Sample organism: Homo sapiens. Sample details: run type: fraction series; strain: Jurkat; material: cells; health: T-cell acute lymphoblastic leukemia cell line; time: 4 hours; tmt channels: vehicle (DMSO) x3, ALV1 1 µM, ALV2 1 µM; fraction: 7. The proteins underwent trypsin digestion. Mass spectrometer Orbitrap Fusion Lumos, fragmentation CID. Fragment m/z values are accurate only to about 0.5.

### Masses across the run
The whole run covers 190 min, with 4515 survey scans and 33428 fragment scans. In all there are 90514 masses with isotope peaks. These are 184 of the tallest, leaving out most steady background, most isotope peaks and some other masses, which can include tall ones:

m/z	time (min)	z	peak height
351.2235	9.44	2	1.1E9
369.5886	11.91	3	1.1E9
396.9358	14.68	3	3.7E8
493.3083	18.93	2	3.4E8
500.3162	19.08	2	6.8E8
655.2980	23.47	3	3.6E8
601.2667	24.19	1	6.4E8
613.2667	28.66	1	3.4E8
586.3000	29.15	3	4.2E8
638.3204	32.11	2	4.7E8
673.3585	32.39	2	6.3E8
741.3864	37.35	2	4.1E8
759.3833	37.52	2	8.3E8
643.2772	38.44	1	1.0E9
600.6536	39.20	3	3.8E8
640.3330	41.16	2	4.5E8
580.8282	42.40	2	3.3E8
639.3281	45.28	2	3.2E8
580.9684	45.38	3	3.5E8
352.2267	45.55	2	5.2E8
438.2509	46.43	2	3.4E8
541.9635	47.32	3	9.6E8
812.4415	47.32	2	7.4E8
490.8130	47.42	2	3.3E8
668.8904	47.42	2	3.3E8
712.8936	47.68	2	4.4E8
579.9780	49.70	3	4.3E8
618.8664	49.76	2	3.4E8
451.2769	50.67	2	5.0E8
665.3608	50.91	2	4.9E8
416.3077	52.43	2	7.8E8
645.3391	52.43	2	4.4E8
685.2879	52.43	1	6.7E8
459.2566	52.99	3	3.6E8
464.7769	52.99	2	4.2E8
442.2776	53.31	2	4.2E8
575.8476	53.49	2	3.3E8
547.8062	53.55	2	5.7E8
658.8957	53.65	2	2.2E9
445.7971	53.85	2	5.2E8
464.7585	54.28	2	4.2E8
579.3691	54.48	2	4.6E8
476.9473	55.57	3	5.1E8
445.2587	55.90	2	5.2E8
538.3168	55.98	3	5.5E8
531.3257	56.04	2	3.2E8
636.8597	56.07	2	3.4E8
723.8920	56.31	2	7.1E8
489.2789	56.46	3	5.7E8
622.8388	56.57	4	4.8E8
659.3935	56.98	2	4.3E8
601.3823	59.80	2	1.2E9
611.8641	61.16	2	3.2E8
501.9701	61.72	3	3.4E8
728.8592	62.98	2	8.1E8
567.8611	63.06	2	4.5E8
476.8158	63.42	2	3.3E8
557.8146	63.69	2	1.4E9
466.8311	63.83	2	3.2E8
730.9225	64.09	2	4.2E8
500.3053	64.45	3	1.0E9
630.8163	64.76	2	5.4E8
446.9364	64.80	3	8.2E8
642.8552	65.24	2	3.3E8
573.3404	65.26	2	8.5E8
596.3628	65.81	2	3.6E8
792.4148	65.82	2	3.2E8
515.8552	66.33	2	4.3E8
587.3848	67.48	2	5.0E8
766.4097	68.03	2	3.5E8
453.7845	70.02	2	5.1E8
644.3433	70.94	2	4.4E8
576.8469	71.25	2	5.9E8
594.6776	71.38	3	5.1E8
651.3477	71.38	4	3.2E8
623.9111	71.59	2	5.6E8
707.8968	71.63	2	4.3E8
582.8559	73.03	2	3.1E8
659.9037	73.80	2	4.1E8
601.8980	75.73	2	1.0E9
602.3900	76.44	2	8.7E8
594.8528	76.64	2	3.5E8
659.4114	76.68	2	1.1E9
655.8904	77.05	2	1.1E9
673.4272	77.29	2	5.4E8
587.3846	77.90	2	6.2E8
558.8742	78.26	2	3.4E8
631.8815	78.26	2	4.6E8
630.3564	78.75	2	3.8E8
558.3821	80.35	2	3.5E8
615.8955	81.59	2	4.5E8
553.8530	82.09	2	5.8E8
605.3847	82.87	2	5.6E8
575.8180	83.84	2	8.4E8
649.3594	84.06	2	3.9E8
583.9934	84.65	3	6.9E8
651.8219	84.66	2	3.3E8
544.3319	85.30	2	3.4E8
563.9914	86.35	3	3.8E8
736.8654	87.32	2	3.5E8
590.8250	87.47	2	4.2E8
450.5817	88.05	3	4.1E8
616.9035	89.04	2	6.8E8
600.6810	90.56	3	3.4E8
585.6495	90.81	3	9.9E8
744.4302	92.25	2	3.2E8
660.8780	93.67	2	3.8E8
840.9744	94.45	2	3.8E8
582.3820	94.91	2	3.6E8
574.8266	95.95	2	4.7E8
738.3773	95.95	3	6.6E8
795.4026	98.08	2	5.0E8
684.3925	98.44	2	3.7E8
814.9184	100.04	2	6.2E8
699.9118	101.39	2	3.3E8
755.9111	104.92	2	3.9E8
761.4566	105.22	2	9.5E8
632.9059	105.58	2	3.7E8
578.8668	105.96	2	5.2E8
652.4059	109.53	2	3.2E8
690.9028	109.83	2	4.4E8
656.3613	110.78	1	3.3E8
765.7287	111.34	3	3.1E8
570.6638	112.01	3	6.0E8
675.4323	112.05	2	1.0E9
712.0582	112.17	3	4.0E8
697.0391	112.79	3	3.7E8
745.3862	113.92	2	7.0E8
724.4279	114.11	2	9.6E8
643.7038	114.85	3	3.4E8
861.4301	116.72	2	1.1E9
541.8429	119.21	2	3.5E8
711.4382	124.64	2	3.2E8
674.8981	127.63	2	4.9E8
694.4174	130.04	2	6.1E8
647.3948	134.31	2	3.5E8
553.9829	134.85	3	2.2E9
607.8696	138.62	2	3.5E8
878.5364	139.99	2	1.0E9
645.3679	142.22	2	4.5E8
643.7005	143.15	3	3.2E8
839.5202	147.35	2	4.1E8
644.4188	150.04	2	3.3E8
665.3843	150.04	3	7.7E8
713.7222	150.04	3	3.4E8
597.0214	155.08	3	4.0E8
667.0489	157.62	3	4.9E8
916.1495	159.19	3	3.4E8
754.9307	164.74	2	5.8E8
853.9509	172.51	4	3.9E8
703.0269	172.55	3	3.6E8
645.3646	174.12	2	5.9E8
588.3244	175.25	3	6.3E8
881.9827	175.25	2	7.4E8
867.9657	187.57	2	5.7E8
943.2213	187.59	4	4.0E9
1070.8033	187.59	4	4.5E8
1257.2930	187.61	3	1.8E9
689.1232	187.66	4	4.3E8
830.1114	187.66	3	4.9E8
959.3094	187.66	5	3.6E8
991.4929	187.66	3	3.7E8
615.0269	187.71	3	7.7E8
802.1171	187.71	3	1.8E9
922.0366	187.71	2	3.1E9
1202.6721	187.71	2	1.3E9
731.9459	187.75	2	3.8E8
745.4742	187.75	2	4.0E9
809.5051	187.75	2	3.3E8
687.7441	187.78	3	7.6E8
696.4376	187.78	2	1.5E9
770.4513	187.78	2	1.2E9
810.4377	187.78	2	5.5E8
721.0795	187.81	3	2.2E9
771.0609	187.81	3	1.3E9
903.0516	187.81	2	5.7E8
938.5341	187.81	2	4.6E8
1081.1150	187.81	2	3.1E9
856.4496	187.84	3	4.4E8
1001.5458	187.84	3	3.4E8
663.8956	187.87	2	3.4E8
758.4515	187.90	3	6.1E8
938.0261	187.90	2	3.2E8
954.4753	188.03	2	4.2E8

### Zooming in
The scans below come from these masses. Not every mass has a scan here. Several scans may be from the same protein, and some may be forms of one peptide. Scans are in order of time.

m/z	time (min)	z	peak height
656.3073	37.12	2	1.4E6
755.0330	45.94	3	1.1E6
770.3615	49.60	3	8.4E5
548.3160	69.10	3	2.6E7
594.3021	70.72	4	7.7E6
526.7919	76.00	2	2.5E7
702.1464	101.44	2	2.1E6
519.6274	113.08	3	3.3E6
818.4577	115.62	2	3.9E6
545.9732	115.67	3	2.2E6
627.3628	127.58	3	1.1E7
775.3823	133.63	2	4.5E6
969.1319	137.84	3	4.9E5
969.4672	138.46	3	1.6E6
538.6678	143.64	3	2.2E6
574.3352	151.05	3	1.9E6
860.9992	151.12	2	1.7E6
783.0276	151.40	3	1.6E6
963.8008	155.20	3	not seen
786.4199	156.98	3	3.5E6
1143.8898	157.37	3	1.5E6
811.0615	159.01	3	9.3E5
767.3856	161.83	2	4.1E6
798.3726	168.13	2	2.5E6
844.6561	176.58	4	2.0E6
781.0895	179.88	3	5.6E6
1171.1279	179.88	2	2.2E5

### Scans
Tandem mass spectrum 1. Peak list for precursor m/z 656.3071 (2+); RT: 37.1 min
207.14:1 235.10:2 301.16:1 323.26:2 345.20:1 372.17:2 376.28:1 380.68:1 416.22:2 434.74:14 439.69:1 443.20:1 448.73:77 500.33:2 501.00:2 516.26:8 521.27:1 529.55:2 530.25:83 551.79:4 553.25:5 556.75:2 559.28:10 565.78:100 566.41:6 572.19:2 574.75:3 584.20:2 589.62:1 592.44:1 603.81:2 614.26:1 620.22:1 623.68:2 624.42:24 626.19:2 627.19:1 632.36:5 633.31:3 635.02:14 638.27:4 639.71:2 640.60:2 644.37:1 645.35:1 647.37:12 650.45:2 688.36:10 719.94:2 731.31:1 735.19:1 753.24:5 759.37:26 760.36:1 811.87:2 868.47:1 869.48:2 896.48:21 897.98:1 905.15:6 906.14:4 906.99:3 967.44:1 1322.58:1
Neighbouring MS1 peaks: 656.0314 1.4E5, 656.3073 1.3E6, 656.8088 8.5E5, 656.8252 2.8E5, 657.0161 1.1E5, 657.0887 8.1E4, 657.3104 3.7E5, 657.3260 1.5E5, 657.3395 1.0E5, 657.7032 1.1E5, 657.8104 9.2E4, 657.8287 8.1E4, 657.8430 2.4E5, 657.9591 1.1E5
First choice: (+229.16)-DVDEAHYAY, confident
What each peak is: 235.10 (y2-H2O), 416.22 (y3), 434.74 (y7(2+)), 448.73 (b6(2+)), 530.25 (b7(2+)), 553.25 (y4), 559.28 (b3), 565.78 (b8(2+)), 624.42 (y5), 647.37 (prec-H2O(2+)), 688.36 (b4), 753.24 (y6), 759.37 (b5), 760.36 (b5 iso1), 896.48 (b6)

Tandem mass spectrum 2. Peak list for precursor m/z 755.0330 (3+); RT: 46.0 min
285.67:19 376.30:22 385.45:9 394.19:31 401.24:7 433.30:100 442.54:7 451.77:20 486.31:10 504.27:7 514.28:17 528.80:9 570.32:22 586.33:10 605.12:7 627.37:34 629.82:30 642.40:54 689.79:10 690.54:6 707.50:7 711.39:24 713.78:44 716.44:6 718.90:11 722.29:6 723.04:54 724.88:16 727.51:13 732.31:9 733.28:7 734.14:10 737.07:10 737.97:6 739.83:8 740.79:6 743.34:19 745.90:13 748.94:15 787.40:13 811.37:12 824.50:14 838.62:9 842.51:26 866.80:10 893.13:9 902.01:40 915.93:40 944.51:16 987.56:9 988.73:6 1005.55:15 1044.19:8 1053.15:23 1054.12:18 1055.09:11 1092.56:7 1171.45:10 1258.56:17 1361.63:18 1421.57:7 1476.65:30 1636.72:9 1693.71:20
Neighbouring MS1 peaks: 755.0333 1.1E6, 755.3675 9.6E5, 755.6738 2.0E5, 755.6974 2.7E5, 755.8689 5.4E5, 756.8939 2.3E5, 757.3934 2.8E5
First choice: (+229.16)-GNIQLSYSDGD(-18.01)DC(+57.02)GHGK(+229.16), leaning; (+229.16)-GNIQLSYSD(-18.01)GDDC(+57.02)GHGK(+229.16), doubtful; (+229.16)-GNIQLSYSDGDD(-18.01)C(+57.02)GHGK(+229.16), doubtful
Positional isomers that this scan does not fully resolve.
What each peak is for the leading candidate: 285.67 (y3(2+)), 376.30 (y1), 394.19 (y5(2+)), 401.24 (b2), 433.30 (y2), 451.77 (y6(2+)), 486.31 (a3), 514.28 (b3), 528.80 (y8(2+)), 570.32 (y3), 586.33 (y9(2+)), 627.37 (y4), 629.82 (y10(2+)), 642.40 (b4), 711.39 (y11(2+)), 745.90 (y12-H2O(2+)), 787.40 (y5), 811.37 (y13(2+)), 824.50 (b6-H2O), 838.62 (b14-H2O(2+)), 842.51 (b6), 915.93 (b15(2+)), 944.51 (b16(2+)), 987.56 (b7-H2O), 988.73 (b7-H2O iso1), 1005.55 (b7), 1092.56 (b8), 1171.45 (y9), 1258.56 (y10), 1361.63 (b11), 1421.57 (y11), 1476.65 (b12), 1636.72 (b13), 1693.71 (b14)

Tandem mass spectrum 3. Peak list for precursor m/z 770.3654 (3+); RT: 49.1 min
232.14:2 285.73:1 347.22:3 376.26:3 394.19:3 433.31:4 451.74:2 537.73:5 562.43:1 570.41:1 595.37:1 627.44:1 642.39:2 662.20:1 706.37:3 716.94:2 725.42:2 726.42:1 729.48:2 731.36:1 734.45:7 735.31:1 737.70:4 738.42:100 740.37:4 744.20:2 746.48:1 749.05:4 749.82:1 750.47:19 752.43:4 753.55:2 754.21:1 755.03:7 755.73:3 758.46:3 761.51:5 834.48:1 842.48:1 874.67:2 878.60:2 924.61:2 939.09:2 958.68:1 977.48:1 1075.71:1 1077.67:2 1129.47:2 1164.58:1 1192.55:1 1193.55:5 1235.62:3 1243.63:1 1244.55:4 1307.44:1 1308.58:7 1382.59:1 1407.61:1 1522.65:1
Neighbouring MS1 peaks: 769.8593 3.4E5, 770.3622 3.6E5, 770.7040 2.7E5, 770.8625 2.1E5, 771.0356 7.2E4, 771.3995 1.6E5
First choice: (+229.16)-GNIQLSYS(+27.99)DGDDC(+57.02)GHGK(+229.16), fairly confident
What each peak is: 376.26 (y1), 394.19 (y5(2+)), 433.31 (y2), 537.73 (y8(2+)), 642.39 (b4), 734.45 (y11(2+)), 738.42 (b5-NH3), 1235.62 (b9), 1522.65 (b12)

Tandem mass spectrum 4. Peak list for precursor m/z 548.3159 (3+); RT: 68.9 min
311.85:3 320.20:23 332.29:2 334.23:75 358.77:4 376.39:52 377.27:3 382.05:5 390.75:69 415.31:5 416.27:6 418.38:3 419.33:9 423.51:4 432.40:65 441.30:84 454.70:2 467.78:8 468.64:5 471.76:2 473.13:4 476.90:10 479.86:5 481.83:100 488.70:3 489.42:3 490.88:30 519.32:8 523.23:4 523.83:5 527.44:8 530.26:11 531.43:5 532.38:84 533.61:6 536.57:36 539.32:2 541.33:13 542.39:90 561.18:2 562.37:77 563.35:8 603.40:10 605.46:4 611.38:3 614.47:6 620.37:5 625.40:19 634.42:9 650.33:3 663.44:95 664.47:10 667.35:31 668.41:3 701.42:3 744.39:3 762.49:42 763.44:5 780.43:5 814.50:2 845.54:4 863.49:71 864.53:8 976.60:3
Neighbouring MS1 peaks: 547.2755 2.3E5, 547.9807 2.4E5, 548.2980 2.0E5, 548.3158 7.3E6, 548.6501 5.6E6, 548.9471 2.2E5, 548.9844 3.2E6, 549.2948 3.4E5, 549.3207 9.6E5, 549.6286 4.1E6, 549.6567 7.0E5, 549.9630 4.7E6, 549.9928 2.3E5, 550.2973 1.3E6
First choice: (+229.16)-GENHLTVTWK(+229.16), confident
What each peak is: 334.23 (b4(2+)), 376.39 (y1), 377.27 (y1 iso1), 390.75 (b5(2+)), 416.27 (b2), 432.40 (y5(2+)), 441.30 (b6(2+)), 481.83 (b7-H2O(2+)), 490.88 (b7(2+)), 530.26 (b3), 531.43 (b3 iso1), 532.38 (b8-H2O(2+)), 541.33 (b8(2+)), 542.39 (prec-H2O(3+)), 562.37 (y2), 563.35 (y2 iso1), 614.47 (y8(2+)), 625.40 (b9-H2O(2+)), 634.42 (b9(2+)), 650.33 (b4-NH3), 663.44 (y3), 664.47 (y3 iso1), 667.35 (b4), 668.41 (b4 iso1), 762.49 (y4), 780.43 (b5), 845.54 (y5-H2O), 863.49 (y5), 864.53 (y5 iso1), 976.60 (y6)

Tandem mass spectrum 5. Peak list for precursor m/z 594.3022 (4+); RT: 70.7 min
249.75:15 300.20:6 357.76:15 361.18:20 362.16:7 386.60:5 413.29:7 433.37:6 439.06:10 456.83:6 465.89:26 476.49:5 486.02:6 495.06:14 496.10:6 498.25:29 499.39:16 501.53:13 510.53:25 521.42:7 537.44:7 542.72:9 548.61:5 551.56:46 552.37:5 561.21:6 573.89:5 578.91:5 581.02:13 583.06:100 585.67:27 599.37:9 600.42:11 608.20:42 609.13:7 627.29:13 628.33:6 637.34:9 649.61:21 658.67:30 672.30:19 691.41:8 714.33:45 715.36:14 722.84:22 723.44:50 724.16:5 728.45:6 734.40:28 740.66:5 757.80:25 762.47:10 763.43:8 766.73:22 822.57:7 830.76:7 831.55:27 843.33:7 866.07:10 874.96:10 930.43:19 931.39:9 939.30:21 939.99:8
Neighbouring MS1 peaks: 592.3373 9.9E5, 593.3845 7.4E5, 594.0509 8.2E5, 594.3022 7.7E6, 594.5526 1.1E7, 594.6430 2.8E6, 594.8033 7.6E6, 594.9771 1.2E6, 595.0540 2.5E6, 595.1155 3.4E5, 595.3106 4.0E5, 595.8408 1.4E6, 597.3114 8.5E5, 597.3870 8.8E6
First choice: (+229.16)-RPEFQTLLTESESEHGER, confident
What each peak is: 249.75 (y4(2+)), 357.76 (y6(2+)), 361.18 (y3), 362.16 (y3 iso1), 465.89 (y8(2+)), 495.06 (b6(2+)), 498.25 (y4), 551.56 (b7(2+)), 581.02 (y10(2+)), 608.20 (b8(2+)), 627.29 (y5), 628.33 (y5 iso1), 637.34 (y11(2+)), 649.61 (b9-H2O(2+)), 658.67 (b9(2+)), 672.30 (b15(3+)), 714.33 (y6), 715.36 (y6 iso1), 722.84 (b10(2+)), 766.73 (b11(2+)), 843.33 (y7), 874.96 (b13(2+)), 930.43 (y8), 931.39 (y8 iso1), 939.30 (b14(2+))

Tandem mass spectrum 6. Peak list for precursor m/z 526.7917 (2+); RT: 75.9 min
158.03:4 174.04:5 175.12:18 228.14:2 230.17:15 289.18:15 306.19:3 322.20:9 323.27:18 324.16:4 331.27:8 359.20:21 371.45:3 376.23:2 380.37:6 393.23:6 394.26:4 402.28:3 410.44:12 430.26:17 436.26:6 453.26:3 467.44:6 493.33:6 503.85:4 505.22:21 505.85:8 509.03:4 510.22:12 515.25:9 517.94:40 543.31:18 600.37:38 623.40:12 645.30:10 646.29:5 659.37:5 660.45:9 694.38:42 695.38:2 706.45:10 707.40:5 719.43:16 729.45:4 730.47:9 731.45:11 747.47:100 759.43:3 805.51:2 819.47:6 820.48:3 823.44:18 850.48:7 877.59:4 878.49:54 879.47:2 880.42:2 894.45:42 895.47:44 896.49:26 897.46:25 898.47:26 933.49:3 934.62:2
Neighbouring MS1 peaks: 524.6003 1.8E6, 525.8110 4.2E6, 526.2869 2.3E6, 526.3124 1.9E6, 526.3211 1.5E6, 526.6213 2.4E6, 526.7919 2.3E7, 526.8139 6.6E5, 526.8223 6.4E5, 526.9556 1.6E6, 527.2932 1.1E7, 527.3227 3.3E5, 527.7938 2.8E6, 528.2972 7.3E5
First choice: (+229.16)-EALGFMR, confident
What each peak is: 158.03 (y1-NH3), 175.12 (y1), 289.18 (y2-NH3), 306.19 (y2), 331.27 (a1), 359.20 (b1), 402.28 (a2), 430.26 (b2), 436.26 (y3-NH3), 453.26 (y3), 510.22 (y4), 515.25 (a3), 517.94 (prec-H2O(2+)), 543.31 (b3), 600.37 (b4), 623.40 (y5), 694.38 (y6), 695.38 (y6 iso1), 719.43 (a5), 729.45 (b5-H2O), 747.47 (b5), 850.48 (a6), 878.49 (b6), 879.47 (b6 iso1)

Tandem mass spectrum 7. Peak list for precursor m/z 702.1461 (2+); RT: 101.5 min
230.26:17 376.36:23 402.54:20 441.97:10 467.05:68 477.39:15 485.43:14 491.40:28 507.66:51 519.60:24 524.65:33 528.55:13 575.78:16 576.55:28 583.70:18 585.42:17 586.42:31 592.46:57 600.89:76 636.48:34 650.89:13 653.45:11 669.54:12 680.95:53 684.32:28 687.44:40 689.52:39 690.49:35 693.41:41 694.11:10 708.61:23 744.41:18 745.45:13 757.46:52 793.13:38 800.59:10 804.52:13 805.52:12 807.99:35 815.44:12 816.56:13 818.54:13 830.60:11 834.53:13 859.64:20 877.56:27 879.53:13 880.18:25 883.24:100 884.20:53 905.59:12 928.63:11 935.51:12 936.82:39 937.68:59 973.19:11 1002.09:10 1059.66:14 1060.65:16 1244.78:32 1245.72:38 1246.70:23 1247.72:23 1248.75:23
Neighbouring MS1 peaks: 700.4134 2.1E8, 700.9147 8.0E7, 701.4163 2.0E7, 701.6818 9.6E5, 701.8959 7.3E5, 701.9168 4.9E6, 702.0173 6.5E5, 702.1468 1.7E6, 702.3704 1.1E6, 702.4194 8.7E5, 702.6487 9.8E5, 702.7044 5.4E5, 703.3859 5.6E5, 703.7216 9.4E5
First choice: unassigned

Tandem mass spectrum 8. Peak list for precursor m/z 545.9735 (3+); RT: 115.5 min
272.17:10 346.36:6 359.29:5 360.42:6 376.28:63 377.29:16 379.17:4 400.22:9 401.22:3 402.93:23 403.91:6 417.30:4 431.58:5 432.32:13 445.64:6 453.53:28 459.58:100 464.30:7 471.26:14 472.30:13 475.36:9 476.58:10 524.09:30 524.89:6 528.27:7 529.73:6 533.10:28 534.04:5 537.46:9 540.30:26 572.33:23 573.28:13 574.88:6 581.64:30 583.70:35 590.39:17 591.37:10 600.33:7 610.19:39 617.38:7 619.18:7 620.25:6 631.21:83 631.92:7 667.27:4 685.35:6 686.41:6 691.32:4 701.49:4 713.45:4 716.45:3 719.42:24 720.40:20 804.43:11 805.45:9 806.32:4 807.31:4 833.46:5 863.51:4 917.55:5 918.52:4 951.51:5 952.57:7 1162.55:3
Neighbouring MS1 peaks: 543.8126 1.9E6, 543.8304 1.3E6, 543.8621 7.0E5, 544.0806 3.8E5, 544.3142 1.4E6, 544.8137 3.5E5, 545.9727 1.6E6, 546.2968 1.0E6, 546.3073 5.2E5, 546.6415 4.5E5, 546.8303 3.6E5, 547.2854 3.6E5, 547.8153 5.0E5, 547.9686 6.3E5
First choice: (+229.16)-DAQM(+15.99)LIEDVK(+229.16), confident
What each peak is: 359.29 (y1-NH3), 360.42 (y4(2+)), 376.28 (y1), 377.29 (y1 iso1), 402.93 (b5(2+)), 459.58 (b6(2+)), 475.36 (y2), 524.09 (b7(2+)), 540.30 (prec-H2O(3+)), 572.33 (y3-H2O or b8-H2O(2+)), 581.64 (b8(2+)), 590.39 (y3), 631.21 (b9(2+)), 691.32 (b4), 701.49 (y4-H2O), 719.42 (y4), 804.43 (b5), 917.55 (b6)

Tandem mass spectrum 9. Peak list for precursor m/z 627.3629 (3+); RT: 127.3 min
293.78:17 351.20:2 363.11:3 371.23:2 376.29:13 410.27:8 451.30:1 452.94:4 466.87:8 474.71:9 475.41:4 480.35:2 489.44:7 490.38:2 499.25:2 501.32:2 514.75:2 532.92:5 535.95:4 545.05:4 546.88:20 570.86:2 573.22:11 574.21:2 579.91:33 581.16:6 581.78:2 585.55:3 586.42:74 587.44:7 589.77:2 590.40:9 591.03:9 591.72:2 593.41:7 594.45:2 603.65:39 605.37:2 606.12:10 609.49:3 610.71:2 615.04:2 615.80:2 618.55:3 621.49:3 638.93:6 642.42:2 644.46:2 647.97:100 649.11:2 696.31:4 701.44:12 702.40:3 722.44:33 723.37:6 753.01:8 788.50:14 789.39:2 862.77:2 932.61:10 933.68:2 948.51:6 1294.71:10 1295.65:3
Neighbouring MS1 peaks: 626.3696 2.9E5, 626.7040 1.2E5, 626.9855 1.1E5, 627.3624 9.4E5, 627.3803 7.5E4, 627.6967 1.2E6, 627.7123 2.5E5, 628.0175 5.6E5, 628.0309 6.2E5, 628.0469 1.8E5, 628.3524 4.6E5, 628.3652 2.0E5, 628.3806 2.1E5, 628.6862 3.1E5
First choice: (+229.16)-HLLEPLC(+57.02)SDPLK(+229.16), confident
What each peak is: 293.78 (y3(2+)), 376.29 (y1), 410.27 (b5(2+)), 466.87 (b6(2+)), 474.71 (y6(2+)), 480.35 (b2), 489.44 (y2), 490.38 (y2 iso1), 546.88 (b7(2+)), 579.91 (y8(2+)), 586.42 (y3), 587.44 (y3 iso1), 590.40 (b8(2+)), 593.41 (b3), 594.45 (b3 iso1), 638.93 (b9-H2O(2+)), 647.97 (b9(2+)), 696.31 (b10(2+)), 701.44 (y4), 702.40 (y4 iso1), 722.44 (b4), 723.37 (b4 iso1), 753.01 (b11(2+)), 788.50 (y5), 789.39 (y5 iso1), 932.61 (b6), 933.68 (b6 iso1), 948.51 (y6), 1294.71 (b9), 1295.65 (b9 iso1)

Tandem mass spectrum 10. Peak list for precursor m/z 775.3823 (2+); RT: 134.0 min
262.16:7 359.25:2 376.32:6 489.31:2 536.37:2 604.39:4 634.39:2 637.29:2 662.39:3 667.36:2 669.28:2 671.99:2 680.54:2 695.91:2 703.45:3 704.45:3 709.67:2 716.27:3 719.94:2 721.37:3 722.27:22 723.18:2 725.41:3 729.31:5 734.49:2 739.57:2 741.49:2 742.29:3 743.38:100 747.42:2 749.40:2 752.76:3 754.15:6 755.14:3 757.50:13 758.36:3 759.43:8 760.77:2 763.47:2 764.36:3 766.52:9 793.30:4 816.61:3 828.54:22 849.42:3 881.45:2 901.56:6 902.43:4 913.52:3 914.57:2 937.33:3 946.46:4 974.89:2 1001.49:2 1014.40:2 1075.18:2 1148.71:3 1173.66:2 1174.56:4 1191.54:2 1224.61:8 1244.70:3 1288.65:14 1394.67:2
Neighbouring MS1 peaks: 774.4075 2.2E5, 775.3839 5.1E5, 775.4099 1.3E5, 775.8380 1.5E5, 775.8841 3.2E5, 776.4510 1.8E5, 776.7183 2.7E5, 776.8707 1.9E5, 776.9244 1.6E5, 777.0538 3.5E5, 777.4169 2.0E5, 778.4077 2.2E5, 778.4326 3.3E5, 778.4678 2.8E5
First choice: (+229.16)-EFIM(+15.99)FPYDSR, fairly confident
What each peak is: 262.16 (y2), 1174.56 (y9-NH3), 1288.65 (b8)

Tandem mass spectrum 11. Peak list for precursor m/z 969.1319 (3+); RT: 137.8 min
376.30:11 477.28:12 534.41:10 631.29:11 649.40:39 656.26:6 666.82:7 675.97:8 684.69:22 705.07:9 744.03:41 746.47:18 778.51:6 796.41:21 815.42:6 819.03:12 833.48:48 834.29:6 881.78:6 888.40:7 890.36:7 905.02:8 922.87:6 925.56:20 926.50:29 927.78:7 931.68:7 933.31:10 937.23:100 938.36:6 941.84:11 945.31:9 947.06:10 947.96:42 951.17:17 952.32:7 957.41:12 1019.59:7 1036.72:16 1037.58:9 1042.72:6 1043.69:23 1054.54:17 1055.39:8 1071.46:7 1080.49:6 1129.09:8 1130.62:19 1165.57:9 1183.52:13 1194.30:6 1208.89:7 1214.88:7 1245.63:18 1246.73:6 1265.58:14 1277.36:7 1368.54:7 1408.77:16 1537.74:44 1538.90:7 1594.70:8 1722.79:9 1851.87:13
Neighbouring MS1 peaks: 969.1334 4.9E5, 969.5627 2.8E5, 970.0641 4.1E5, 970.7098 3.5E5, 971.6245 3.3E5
First choice: (+229.16)-LQQFSPLSDYEGQEEEM(+15.99)N(+0.98)GTK(+229.16), confident
What each peak is: 376.30 (y1), 477.28 (y2), 534.41 (y3), 631.29 (y4-H2O), 649.40 (y4), 656.26 (y9(2+)), 675.97 (y10-H2O(2+)), 684.69 (y10(2+)), 705.07 (b10(2+)), 746.47 (b4), 778.51 (y5-H2O), 796.41 (y5), 815.42 (b5-H2O), 833.48 (b5), 834.29 (b5 iso1), 888.40 (y13(2+)), 922.87 (y14-H2O(2+)), 925.56 (y6), 926.50 (b14(2+)), 1043.69 (b7), 1054.54 (y7), 1055.39 (y7 iso1), 1071.46 (y17-H2O(2+)), 1080.49 (y17(2+)), 1129.09 (b17(2+)), 1130.62 (b8), 1165.57 (y8-H2O), 1183.52 (y8), 1245.63 (b9), 1246.73 (b9 iso1), 1265.58 (b20(2+)), 1368.54 (y10), 1408.77 (b10), 1537.74 (b11), 1538.90 (b11 iso1), 1594.70 (b12), 1722.79 (b13), 1851.87 (b14)

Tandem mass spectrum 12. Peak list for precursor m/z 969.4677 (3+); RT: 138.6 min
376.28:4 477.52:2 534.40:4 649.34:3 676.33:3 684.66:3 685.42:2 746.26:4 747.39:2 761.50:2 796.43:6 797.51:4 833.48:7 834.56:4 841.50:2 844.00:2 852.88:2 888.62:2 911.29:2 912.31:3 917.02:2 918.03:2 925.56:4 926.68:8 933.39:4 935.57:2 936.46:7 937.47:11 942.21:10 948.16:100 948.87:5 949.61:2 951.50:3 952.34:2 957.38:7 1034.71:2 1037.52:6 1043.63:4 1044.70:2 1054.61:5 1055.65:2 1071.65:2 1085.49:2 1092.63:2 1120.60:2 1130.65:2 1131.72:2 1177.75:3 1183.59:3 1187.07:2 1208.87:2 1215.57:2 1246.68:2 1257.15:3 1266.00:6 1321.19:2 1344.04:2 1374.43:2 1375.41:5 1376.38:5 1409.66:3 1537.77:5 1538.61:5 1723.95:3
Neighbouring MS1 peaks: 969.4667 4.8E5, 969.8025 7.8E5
First choice: (+229.16)-LQQFSPLSDYEGQEEEM(+15.99)N(+0.98)GTK(+229.16) picked at isotope +1, leaning
What each peak is: 376.28 (y1), 534.40 (y3), 649.34 (y4), 796.43 (y5), 833.48 (b5), 834.56 (b5 iso1), 888.62 (y13(2+)), 925.56 (y6), 926.68 (b14(2+)), 1043.63 (b7), 1044.70 (b7 iso1), 1054.61 (y7), 1130.65 (b8), 1183.59 (y8), 1537.77 (b11), 1538.61 (b11 iso1)

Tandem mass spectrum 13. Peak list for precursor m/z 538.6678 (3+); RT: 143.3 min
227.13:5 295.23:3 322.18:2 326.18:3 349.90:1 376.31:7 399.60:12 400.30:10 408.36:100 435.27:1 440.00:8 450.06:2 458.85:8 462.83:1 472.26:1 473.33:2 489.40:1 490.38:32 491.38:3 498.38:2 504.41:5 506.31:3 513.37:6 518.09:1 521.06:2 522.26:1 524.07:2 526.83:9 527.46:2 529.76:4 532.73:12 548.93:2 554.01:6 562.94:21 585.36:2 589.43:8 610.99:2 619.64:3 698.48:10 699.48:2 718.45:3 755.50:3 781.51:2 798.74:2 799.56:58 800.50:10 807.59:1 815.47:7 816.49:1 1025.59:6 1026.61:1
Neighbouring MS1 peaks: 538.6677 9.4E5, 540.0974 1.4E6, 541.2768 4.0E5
First choice: (+229.16)-IEILTPEVNK(+229.16), confident
What each peak is: 295.23 (y3(2+)), 376.31 (y1), 400.30 (b5(2+)), 408.36 (y5(2+)), 440.00 (b6-H2O(2+)), 458.85 (y6(2+)), 490.38 (y2), 491.38 (y2 iso1), 504.41 (b7-H2O(2+)), 506.31 (y7-H2O(2+)), 513.37 (b7(2+)), 532.73 (prec-H2O(3+)), 554.01 (b8-H2O(2+)), 562.94 (b8(2+) or y8-H2O(2+)), 585.36 (b3), 589.43 (y3), 698.48 (b4), 699.48 (b4 iso1), 718.45 (y4), 799.56 (b5), 800.50 (b5 iso1), 815.47 (y5), 816.49 (y5 iso1), 1025.59 (b7), 1026.61 (b7 iso1)

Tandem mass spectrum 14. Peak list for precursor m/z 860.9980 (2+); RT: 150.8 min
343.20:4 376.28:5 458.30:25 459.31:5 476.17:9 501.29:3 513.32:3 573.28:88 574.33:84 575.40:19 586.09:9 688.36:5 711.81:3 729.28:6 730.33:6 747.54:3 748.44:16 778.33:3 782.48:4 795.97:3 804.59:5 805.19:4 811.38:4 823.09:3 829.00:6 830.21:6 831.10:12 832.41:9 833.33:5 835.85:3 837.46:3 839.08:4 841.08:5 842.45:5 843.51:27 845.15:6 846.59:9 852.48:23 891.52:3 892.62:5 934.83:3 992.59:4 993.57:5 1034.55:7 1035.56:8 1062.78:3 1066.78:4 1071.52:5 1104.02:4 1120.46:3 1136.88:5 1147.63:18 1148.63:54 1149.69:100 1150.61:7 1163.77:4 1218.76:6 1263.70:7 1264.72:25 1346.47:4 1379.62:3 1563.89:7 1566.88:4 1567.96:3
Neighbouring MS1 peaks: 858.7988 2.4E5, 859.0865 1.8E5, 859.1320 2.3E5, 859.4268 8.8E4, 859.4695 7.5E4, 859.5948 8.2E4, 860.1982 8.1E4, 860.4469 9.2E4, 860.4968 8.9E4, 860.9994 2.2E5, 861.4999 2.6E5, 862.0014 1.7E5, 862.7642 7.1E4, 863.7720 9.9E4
First choice: (+229.16)-LDN(+0.98)GVTGFIPTK(+229.16), confident
What each peak is: 343.20 (b1), 376.28 (y1), 458.30 (b2), 573.28 (b3), 729.28 (b5), 891.52 (y6), 992.59 (y7), 1034.55 (b8), 1147.63 (b9), 1148.63 (y9), 1263.70 (y10)

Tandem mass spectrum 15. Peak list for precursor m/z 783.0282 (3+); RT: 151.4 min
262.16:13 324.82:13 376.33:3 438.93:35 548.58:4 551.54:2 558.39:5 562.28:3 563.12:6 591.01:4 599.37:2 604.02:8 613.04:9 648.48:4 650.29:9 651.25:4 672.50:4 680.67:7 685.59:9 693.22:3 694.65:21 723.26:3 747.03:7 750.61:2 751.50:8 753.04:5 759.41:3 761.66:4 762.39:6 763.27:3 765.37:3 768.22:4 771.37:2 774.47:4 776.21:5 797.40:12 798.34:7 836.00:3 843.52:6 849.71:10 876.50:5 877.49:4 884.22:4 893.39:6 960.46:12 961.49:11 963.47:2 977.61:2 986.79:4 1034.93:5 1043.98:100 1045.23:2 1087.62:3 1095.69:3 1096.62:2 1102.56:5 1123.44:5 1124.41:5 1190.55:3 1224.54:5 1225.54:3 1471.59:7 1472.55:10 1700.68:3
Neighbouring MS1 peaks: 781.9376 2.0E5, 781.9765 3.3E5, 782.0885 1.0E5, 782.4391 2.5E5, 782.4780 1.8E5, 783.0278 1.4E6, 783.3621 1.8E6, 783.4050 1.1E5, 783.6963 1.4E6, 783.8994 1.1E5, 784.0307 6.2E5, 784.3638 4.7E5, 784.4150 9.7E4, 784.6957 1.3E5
First choice: (+229.16)-RFDIDSC(+57.02)TYYFSWDSR, confident
What each peak is: 262.16 (y2), 324.82 (b3(2+)), 438.93 (b5(2+)), 563.12 (y4), 613.04 (b8(2+) or y9(2+)), 648.48 (b3), 650.29 (y5), 651.25 (y5 iso1), 685.59 (b9-H2O(2+)), 694.65 (b9(2+)), 797.40 (y6), 798.34 (y6 iso1), 849.71 (b11(2+)), 876.50 (b5), 877.49 (b5 iso1), 960.46 (y7), 963.47 (b6), 1123.44 (y8), 1471.59 (y11)

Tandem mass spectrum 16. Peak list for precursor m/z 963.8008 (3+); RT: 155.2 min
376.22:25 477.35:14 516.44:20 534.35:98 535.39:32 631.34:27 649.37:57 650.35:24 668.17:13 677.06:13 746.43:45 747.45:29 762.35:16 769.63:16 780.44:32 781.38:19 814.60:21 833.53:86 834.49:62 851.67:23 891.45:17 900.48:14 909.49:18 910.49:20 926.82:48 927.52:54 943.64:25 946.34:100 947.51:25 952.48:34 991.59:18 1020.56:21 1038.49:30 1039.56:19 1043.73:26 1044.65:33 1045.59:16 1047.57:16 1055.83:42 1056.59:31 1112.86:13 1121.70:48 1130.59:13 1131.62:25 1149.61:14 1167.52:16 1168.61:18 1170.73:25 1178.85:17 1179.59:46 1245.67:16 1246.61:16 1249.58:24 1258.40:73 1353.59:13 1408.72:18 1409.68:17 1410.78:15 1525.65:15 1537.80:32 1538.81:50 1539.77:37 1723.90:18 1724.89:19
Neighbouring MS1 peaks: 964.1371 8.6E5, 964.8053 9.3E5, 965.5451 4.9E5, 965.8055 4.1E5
Relative to scan 11, the neutral mass is about 15.99 Da lighter. Shared peaks include that scan's b9, b10, b11, b14(2+), y1, y2, y3 and y4. Shifted by that mass, divided by the ion's charge: that scan's y5 to 780.44, y6 to 909.49, y7 to 1038.49, y8 to 1167.52, y10(2+) to 677.06.
First choice: (+229.16)-LQQFSPLSDYEGQEEEMN(+0.98)GTK(+229.16), confident
What each peak is: 376.22 (y1), 477.35 (y2), 534.35 (y3), 535.39 (y3 iso1), 631.34 (y4-H2O), 649.37 (y4), 650.35 (y4 iso1), 677.06 (y10(2+)), 746.43 (b4), 762.35 (y5-H2O), 769.63 (b11(2+)), 780.44 (y5), 781.38 (y5 iso1), 833.53 (b5), 891.45 (y6-H2O), 909.49 (y6), 926.82 (b14(2+)), 1038.49 (y7), 1039.56 (y7 iso1), 1043.73 (b7), 1055.83 (b16(2+)), 1130.59 (b8), 1149.61 (y8-H2O), 1167.52 (y8), 1178.85 (b18(2+)), 1245.67 (b9), 1408.72 (b10), 1409.68 (b10 iso1), 1537.80 (b11)

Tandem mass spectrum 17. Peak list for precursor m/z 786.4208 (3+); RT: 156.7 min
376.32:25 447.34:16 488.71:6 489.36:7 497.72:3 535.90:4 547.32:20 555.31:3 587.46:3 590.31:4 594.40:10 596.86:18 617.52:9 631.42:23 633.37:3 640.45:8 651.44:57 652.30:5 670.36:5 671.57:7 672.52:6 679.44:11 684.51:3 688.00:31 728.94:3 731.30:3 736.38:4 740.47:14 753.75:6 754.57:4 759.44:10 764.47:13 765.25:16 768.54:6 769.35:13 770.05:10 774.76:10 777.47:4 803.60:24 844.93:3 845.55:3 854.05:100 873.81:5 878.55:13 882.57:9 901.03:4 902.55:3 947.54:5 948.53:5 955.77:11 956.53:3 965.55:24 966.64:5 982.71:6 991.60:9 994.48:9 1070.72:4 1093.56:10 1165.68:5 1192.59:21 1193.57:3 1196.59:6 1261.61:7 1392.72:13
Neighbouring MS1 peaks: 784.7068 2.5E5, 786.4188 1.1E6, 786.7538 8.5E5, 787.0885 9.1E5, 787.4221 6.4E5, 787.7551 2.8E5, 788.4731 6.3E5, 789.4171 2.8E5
First choice: (+229.16)-DQGSFTEVVSISNLGM(+15.99)AK(+229.16), confident
What each peak is: 376.32 (y1), 447.34 (y2), 547.32 (b8(2+)), 594.40 (y3), 596.86 (b9(2+)), 631.42 (b10-H2O(2+)), 640.45 (b10(2+)), 651.44 (y4), 652.30 (y4 iso1), 688.00 (b11-H2O(2+)), 736.38 (a5), 740.47 (b12(2+)), 764.47 (y5), 844.93 (b14-H2O(2+)), 854.05 (b14(2+)), 878.55 (y6), 882.57 (b15(2+)), 948.53 (y7-NH3), 965.55 (y7), 966.64 (y7 iso1), 991.60 (b17(2+)), 994.48 (b7), 1093.56 (b8), 1165.68 (y9), 1192.59 (b9), 1193.57 (b9 iso1), 1261.61 (b10-H2O), 1392.72 (b11)

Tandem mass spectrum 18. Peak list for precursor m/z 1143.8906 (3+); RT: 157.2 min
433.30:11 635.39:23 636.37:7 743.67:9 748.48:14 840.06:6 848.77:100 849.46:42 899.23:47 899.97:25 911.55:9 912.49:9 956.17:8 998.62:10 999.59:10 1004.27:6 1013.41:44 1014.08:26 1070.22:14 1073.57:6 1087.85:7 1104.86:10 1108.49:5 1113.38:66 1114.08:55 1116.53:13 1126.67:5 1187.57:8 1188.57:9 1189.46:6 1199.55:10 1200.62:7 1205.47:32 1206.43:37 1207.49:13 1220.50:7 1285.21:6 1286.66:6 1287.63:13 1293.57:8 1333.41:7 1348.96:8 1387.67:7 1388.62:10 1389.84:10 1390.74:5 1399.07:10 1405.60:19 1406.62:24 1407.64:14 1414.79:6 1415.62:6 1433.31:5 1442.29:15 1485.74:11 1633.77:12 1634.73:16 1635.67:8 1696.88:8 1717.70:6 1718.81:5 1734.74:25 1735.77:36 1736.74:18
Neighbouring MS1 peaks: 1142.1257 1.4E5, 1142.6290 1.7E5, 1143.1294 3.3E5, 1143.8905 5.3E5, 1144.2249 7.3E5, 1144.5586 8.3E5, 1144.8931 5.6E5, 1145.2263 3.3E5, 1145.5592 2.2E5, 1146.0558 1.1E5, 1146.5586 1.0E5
First choice: TC(+57.02)SLSGEQQDVSIDLTPLAQSGGSSYISDGK(+229.16), fairly confident
What each peak is: 433.30 (y2), 635.39 (y4), 636.37 (y4 iso1), 743.67 (y13(2+)), 748.48 (y5), 848.77 (y15(2+)), 899.23 (y16(2+)), 911.55 (y6), 998.62 (y7), 999.59 (b19-H2O(2+)), 1013.41 (y18(2+)), 1113.38 (y20(2+)), 1116.53 (b21(2+)), 1187.57 (b11-H2O), 1188.57 (b11-NH3), 1189.46 (b11-NH3 iso1), 1199.55 (y10), 1200.62 (y10 iso1), 1205.47 (b11), 1286.66 (y11), 1387.67 (b13-H2O), 1388.62 (b13-NH3), 1405.60 (b13), 1414.79 (y12), 1415.62 (y12 iso1), 1485.74 (y13), 1633.77 (b15), 1717.70 (b16-NH3), 1718.81 (b16-NH3 iso1), 1734.74 (b16)

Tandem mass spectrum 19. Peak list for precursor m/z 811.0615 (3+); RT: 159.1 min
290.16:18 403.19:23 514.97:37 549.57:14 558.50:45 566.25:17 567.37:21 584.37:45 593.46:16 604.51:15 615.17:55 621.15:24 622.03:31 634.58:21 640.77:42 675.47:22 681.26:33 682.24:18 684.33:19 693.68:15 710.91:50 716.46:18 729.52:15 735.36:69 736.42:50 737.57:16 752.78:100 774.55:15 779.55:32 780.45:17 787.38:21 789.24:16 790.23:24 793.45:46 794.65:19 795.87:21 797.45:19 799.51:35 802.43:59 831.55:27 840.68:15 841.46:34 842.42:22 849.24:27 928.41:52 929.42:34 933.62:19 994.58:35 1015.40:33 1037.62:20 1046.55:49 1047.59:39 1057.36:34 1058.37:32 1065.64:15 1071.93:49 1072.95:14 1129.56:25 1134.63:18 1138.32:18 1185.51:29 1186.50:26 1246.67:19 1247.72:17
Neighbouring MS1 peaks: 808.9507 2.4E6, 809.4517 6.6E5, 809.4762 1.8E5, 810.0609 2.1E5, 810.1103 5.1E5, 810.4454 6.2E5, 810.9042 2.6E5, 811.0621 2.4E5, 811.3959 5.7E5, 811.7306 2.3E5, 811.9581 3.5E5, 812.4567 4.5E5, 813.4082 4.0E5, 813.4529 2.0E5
First choice: (+229.16)-N(+0.98)AFATPTISLQESC(+57.02)DYLDR, fairly confident
What each peak is: 290.16 (y2), 403.19 (y3), 558.50 (b9-H2O(2+)), 566.25 (y4), 567.37 (b9(2+)), 593.46 (y9(2+)), 681.26 (y5), 682.24 (y5 iso1), 684.33 (y11-H2O(2+)), 693.68 (y11(2+)), 735.36 (b5), 752.78 (b12(2+)), 795.87 (b13(2+)), 841.46 (y6), 842.42 (y6 iso1), 849.24 (y14(2+)), 928.41 (y7), 929.42 (y7 iso1), 933.62 (b15(2+) or b7), 1015.40 (b16(2+)), 1046.55 (b8), 1047.59 (b8 iso1), 1057.36 (y8), 1071.93 (b17(2+)), 1185.51 (y9), 1186.50 (y9 iso1), 1246.67 (b10), 1247.72 (b10 iso1)

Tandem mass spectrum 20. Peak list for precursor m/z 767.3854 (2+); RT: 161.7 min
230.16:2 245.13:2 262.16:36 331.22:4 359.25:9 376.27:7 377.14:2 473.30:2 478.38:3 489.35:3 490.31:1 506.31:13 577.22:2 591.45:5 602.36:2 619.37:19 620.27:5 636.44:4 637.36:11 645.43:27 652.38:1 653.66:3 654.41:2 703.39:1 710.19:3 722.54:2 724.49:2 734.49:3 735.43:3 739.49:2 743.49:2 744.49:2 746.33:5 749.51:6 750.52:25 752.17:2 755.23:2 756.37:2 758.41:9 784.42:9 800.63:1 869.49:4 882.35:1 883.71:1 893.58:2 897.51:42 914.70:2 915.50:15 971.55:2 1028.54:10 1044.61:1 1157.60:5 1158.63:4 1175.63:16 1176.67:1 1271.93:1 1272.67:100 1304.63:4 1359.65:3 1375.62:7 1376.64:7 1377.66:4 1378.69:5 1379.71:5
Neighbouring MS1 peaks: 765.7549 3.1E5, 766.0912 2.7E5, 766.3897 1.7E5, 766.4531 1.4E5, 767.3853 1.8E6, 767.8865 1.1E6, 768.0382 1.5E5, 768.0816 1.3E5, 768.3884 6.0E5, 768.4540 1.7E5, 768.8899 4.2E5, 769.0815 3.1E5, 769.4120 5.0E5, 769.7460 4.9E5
First choice: (+229.16)-EFIMFPYDSR, confident
What each peak is: 262.16 (y2), 331.22 (a1), 359.25 (b1), 478.38 (a2), 506.31 (b2), 591.45 (a3), 602.36 (b3-NH3), 619.37 (b3), 637.36 (y5), 722.54 (a4), 750.52 (b4), 758.41 (prec-H2O(2+)), 784.42 (y6), 869.49 (a5), 897.51 (b5), 915.50 (y7), 1028.54 (y8), 1175.63 (y9), 1176.67 (y9 iso1), 1272.67 (b8), 1359.65 (b9)

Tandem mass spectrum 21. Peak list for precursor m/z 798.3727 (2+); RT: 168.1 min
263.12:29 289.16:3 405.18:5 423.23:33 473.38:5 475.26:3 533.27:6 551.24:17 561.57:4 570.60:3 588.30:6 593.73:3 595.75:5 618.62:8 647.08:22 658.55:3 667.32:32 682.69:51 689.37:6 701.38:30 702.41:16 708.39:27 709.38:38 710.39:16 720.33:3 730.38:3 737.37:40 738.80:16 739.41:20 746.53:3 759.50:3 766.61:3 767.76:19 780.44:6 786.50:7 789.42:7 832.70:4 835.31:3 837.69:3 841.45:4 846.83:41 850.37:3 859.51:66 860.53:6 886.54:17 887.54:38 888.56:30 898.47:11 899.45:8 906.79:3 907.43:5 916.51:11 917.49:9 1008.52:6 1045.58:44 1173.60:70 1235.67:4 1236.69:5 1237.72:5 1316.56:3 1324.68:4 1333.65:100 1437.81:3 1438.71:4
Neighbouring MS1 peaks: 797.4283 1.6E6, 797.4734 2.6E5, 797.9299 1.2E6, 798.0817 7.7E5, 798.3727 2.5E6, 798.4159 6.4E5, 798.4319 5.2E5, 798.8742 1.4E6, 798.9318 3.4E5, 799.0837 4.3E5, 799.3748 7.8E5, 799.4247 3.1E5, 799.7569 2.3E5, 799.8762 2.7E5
First choice: (+229.16)-NDETGLWQC(+57.02)PF, confident
What each peak is: 263.12 (y2), 405.18 (y3-H2O), 423.23 (y3), 533.27 (y4-H2O), 551.24 (y4), 588.30 (b3), 689.37 (b4), 720.33 (y5-NH3), 737.37 (y5), 746.53 (b5), 789.42 (prec-H2O(2+)), 841.45 (b6-H2O), 850.37 (y6), 859.51 (b6), 860.53 (b6 iso1), 907.43 (y7), 1008.52 (y8), 1045.58 (b7), 1173.60 (b8), 1316.56 (b9-NH3), 1333.65 (b9)

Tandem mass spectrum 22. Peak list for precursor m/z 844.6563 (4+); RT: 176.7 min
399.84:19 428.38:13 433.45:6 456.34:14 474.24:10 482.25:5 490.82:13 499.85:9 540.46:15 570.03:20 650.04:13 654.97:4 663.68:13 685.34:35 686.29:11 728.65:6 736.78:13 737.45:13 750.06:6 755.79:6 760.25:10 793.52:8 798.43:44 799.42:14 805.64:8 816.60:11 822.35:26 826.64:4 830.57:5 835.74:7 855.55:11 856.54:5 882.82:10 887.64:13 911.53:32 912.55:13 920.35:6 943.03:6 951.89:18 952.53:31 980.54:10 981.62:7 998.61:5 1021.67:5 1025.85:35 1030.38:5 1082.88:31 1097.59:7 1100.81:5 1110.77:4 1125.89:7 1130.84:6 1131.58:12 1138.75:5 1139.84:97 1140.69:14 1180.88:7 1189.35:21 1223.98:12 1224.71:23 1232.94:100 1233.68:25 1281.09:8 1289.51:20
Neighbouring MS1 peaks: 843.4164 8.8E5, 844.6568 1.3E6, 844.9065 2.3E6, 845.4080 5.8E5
First choice: (+229.16)-EDPNLISVNNFEDC(+57.02)SLC(+57.02)PSVPIEHGFR picked at isotope +1, fairly confident; (+229.16)-EDPNLISVNN(+0.98)FEDC(+57.02)SLC(+57.02)PSVPIEHGFR, doubtful
A deamidated peptide is hard to tell from a heavier isotope of the unmodified one.
What each peak is for the leading candidate: 428.38 (y7(2+)), 456.34 (b2-H2O or b6(2+)), 474.24 (b2), 570.03 (y10(2+)), 650.04 (y11(2+)), 685.34 (b4), 686.29 (b4 iso1), 750.06 (y13(2+)), 760.25 (y19(3+)), 798.43 (b5), 799.42 (b5 iso1), 822.35 (y21(3+)), 855.55 (y7), 856.54 (y7 iso1), 887.64 (y15(2+)), 911.53 (b6), 912.55 (b6 iso1), 943.03 (y16-H2O(2+)), 951.89 (y16(2+)), 980.54 (b7-H2O), 998.61 (b7), 1025.85 (y17(2+)), 1082.88 (y18(2+)), 1097.59 (b8), 1138.75 (y10), 1139.84 (y19(2+)), 1189.35 (y20(2+)), 1232.94 (y21(2+)), 1289.51 (y22(2+))

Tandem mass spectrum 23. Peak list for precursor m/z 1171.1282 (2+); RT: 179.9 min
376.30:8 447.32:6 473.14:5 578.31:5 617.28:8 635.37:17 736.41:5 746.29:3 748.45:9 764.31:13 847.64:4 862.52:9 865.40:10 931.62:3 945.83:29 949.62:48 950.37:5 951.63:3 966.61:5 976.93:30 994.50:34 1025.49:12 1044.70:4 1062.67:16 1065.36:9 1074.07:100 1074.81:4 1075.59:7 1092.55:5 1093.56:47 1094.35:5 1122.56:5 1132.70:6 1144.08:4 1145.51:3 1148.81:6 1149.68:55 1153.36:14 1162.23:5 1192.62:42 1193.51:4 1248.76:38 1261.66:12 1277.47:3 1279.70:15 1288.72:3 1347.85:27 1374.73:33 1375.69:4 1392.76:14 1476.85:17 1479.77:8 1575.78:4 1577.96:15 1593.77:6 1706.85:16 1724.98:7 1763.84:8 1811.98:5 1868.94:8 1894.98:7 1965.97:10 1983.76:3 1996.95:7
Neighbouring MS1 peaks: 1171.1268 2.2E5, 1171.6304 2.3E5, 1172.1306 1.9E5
Compared with scan 17, this peptide measures about 16.00 Da lighter. Recurring here: scan 17's b7, b8, b9, b11, y1 and y2. Shifted by that mass: scan 17's y3 to 578.31, y4 to 635.37, y5 to 748.45, y6 to 862.52, y7 to 949.62.
First choice: (+229.16)-DQGSFTEVVSISNLGMAK(+229.16), confident
What each peak is: 376.30 (y1), 447.32 (y2), 473.14 (b2), 578.31 (y3), 617.28 (b4), 635.37 (y4), 736.41 (a5), 746.29 (b5-H2O), 748.45 (y5), 764.31 (b5), 862.52 (y6), 865.40 (b6), 931.62 (y7-H2O), 949.62 (y7), 966.61 (a7), 994.50 (b7), 1044.70 (y8-H2O), 1062.67 (y8), 1075.59 (b8-H2O), 1093.56 (b8), 1132.70 (y9-NH3), 1149.68 (y9), 1162.23 (prec-H2O(2+)), 1192.62 (b9), 1193.51 (b9 iso1), 1248.76 (y10), 1261.66 (b10-H2O), 1279.70 (b10), 1347.85 (y11), 1374.73 (b11-H2O), 1392.76 (b11), 1476.85 (y12), 1479.77 (b12), 1575.78 (b13-H2O), 1577.96 (y13), 1593.77 (b13), 1706.85 (b14), 1724.98 (y14), 1763.84 (b15), 1811.98 (y15), 1868.94 (y16), 1894.98 (b16), 1965.97 (b17), 1996.95 (y17)

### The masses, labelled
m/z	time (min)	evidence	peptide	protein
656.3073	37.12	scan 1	(+229.16)-DVDEAHYAY	SUPT6H
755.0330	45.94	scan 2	(+229.16)-GNIQLSYSDGD(-18.01)DC(+57.02)GHGK(+229.16) (site uncertain)	IGF2R
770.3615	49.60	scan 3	(+229.16)-GNIQLSYS(+27.99)DGDDC(+57.02)GHGK(+229.16)	IGF2R
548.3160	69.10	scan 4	(+229.16)-GENHLTVTWK(+229.16)	SUPT6H
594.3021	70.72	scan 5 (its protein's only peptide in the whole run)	(+229.16)-RPEFQTLLTESESEHGER	EPM2AIP1 (rests on one peptide)
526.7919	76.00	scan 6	(+229.16)-EALGFMR	SUPT6H
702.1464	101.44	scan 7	unlabelled	-
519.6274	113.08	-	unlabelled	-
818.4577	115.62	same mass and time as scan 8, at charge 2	(+229.16)-DAQM(+15.99)LIEDVK(+229.16)	SUPT6H
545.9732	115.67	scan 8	(+229.16)-DAQM(+15.99)LIEDVK(+229.16)	SUPT6H
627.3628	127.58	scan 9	(+229.16)-HLLEPLC(+57.02)SDPLK(+229.16)	TASOR
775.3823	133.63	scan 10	(+229.16)-EFIM(+15.99)FPYDSR	TASOR
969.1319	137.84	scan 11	(+229.16)-LQQFSPLSDYEGQEEEM(+15.99)N(+0.98)GTK(+229.16)	TASOR
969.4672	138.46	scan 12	(+229.16)-LQQFSPLSDYEGQEEEM(+15.99)N(+0.98)GTK(+229.16) picked at isotope +1 (uncertain)	TASOR, if the peptide is right
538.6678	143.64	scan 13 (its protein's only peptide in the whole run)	(+229.16)-IEILTPEVNK(+229.16)	PRPF18 (rests on one peptide)
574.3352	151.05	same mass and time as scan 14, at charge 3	(+229.16)-LDN(+0.98)GVTGFIPTK(+229.16)	SUPT6H
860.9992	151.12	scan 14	(+229.16)-LDN(+0.98)GVTGFIPTK(+229.16)	SUPT6H
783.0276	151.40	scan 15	(+229.16)-RFDIDSC(+57.02)TYYFSWDSR	IGF2R
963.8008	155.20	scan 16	(+229.16)-LQQFSPLSDYEGQEEEMN(+0.98)GTK(+229.16)	TASOR
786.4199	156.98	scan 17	(+229.16)-DQGSFTEVVSISNLGM(+15.99)AK(+229.16)	IGF2R
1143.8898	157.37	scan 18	TC(+57.02)SLSGEQQDVSIDLTPLAQSGGSSYISDGK(+229.16)	IGF2R
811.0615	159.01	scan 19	(+229.16)-N(+0.98)AFATPTISLQESC(+57.02)DYLDR	SUPT6H
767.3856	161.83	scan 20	(+229.16)-EFIMFPYDSR	TASOR
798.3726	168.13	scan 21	(+229.16)-NDETGLWQC(+57.02)PF	SUPT6H
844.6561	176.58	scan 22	(+229.16)-EDPNLISVNNFEDC(+57.02)SLC(+57.02)PSVPIEHGFR picked at isotope +1	TASOR
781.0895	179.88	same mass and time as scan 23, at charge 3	(+229.16)-DQGSFTEVVSISNLGMAK(+229.16)	IGF2R
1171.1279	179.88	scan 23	(+229.16)-DQGSFTEVVSISNLGMAK(+229.16)	IGF2R

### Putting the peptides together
- Scans 1, 4, 6, 8, 14, 19 and 21: 7 peptides of Transcription elongation factor SPT6 (SUPT6H, Q7KZ85). These scans cover residues 323-341, 361-367, 627-635, 856-865, 1190-1200, 1232-1243 and 1363-1372 of its 1726 residues.
- Scans 2, 3, 15, 17, 18 and 23: 4 peptides of Cation-independent mannose-6-phosphate receptor (IGF2R, P11717). These scans cover residues 327-357, 560-576, 837-854 and 2107-2122 of its 2491 residues.
- Scans 9, 10, 11, 16, 20 and 22: 4 peptides of Protein TASOR (TASOR, Q9UK61). These scans cover residues 572-581, 629-649, 873-899 and 1132-1143 of its 1670 residues. Scan 12 may belong here too.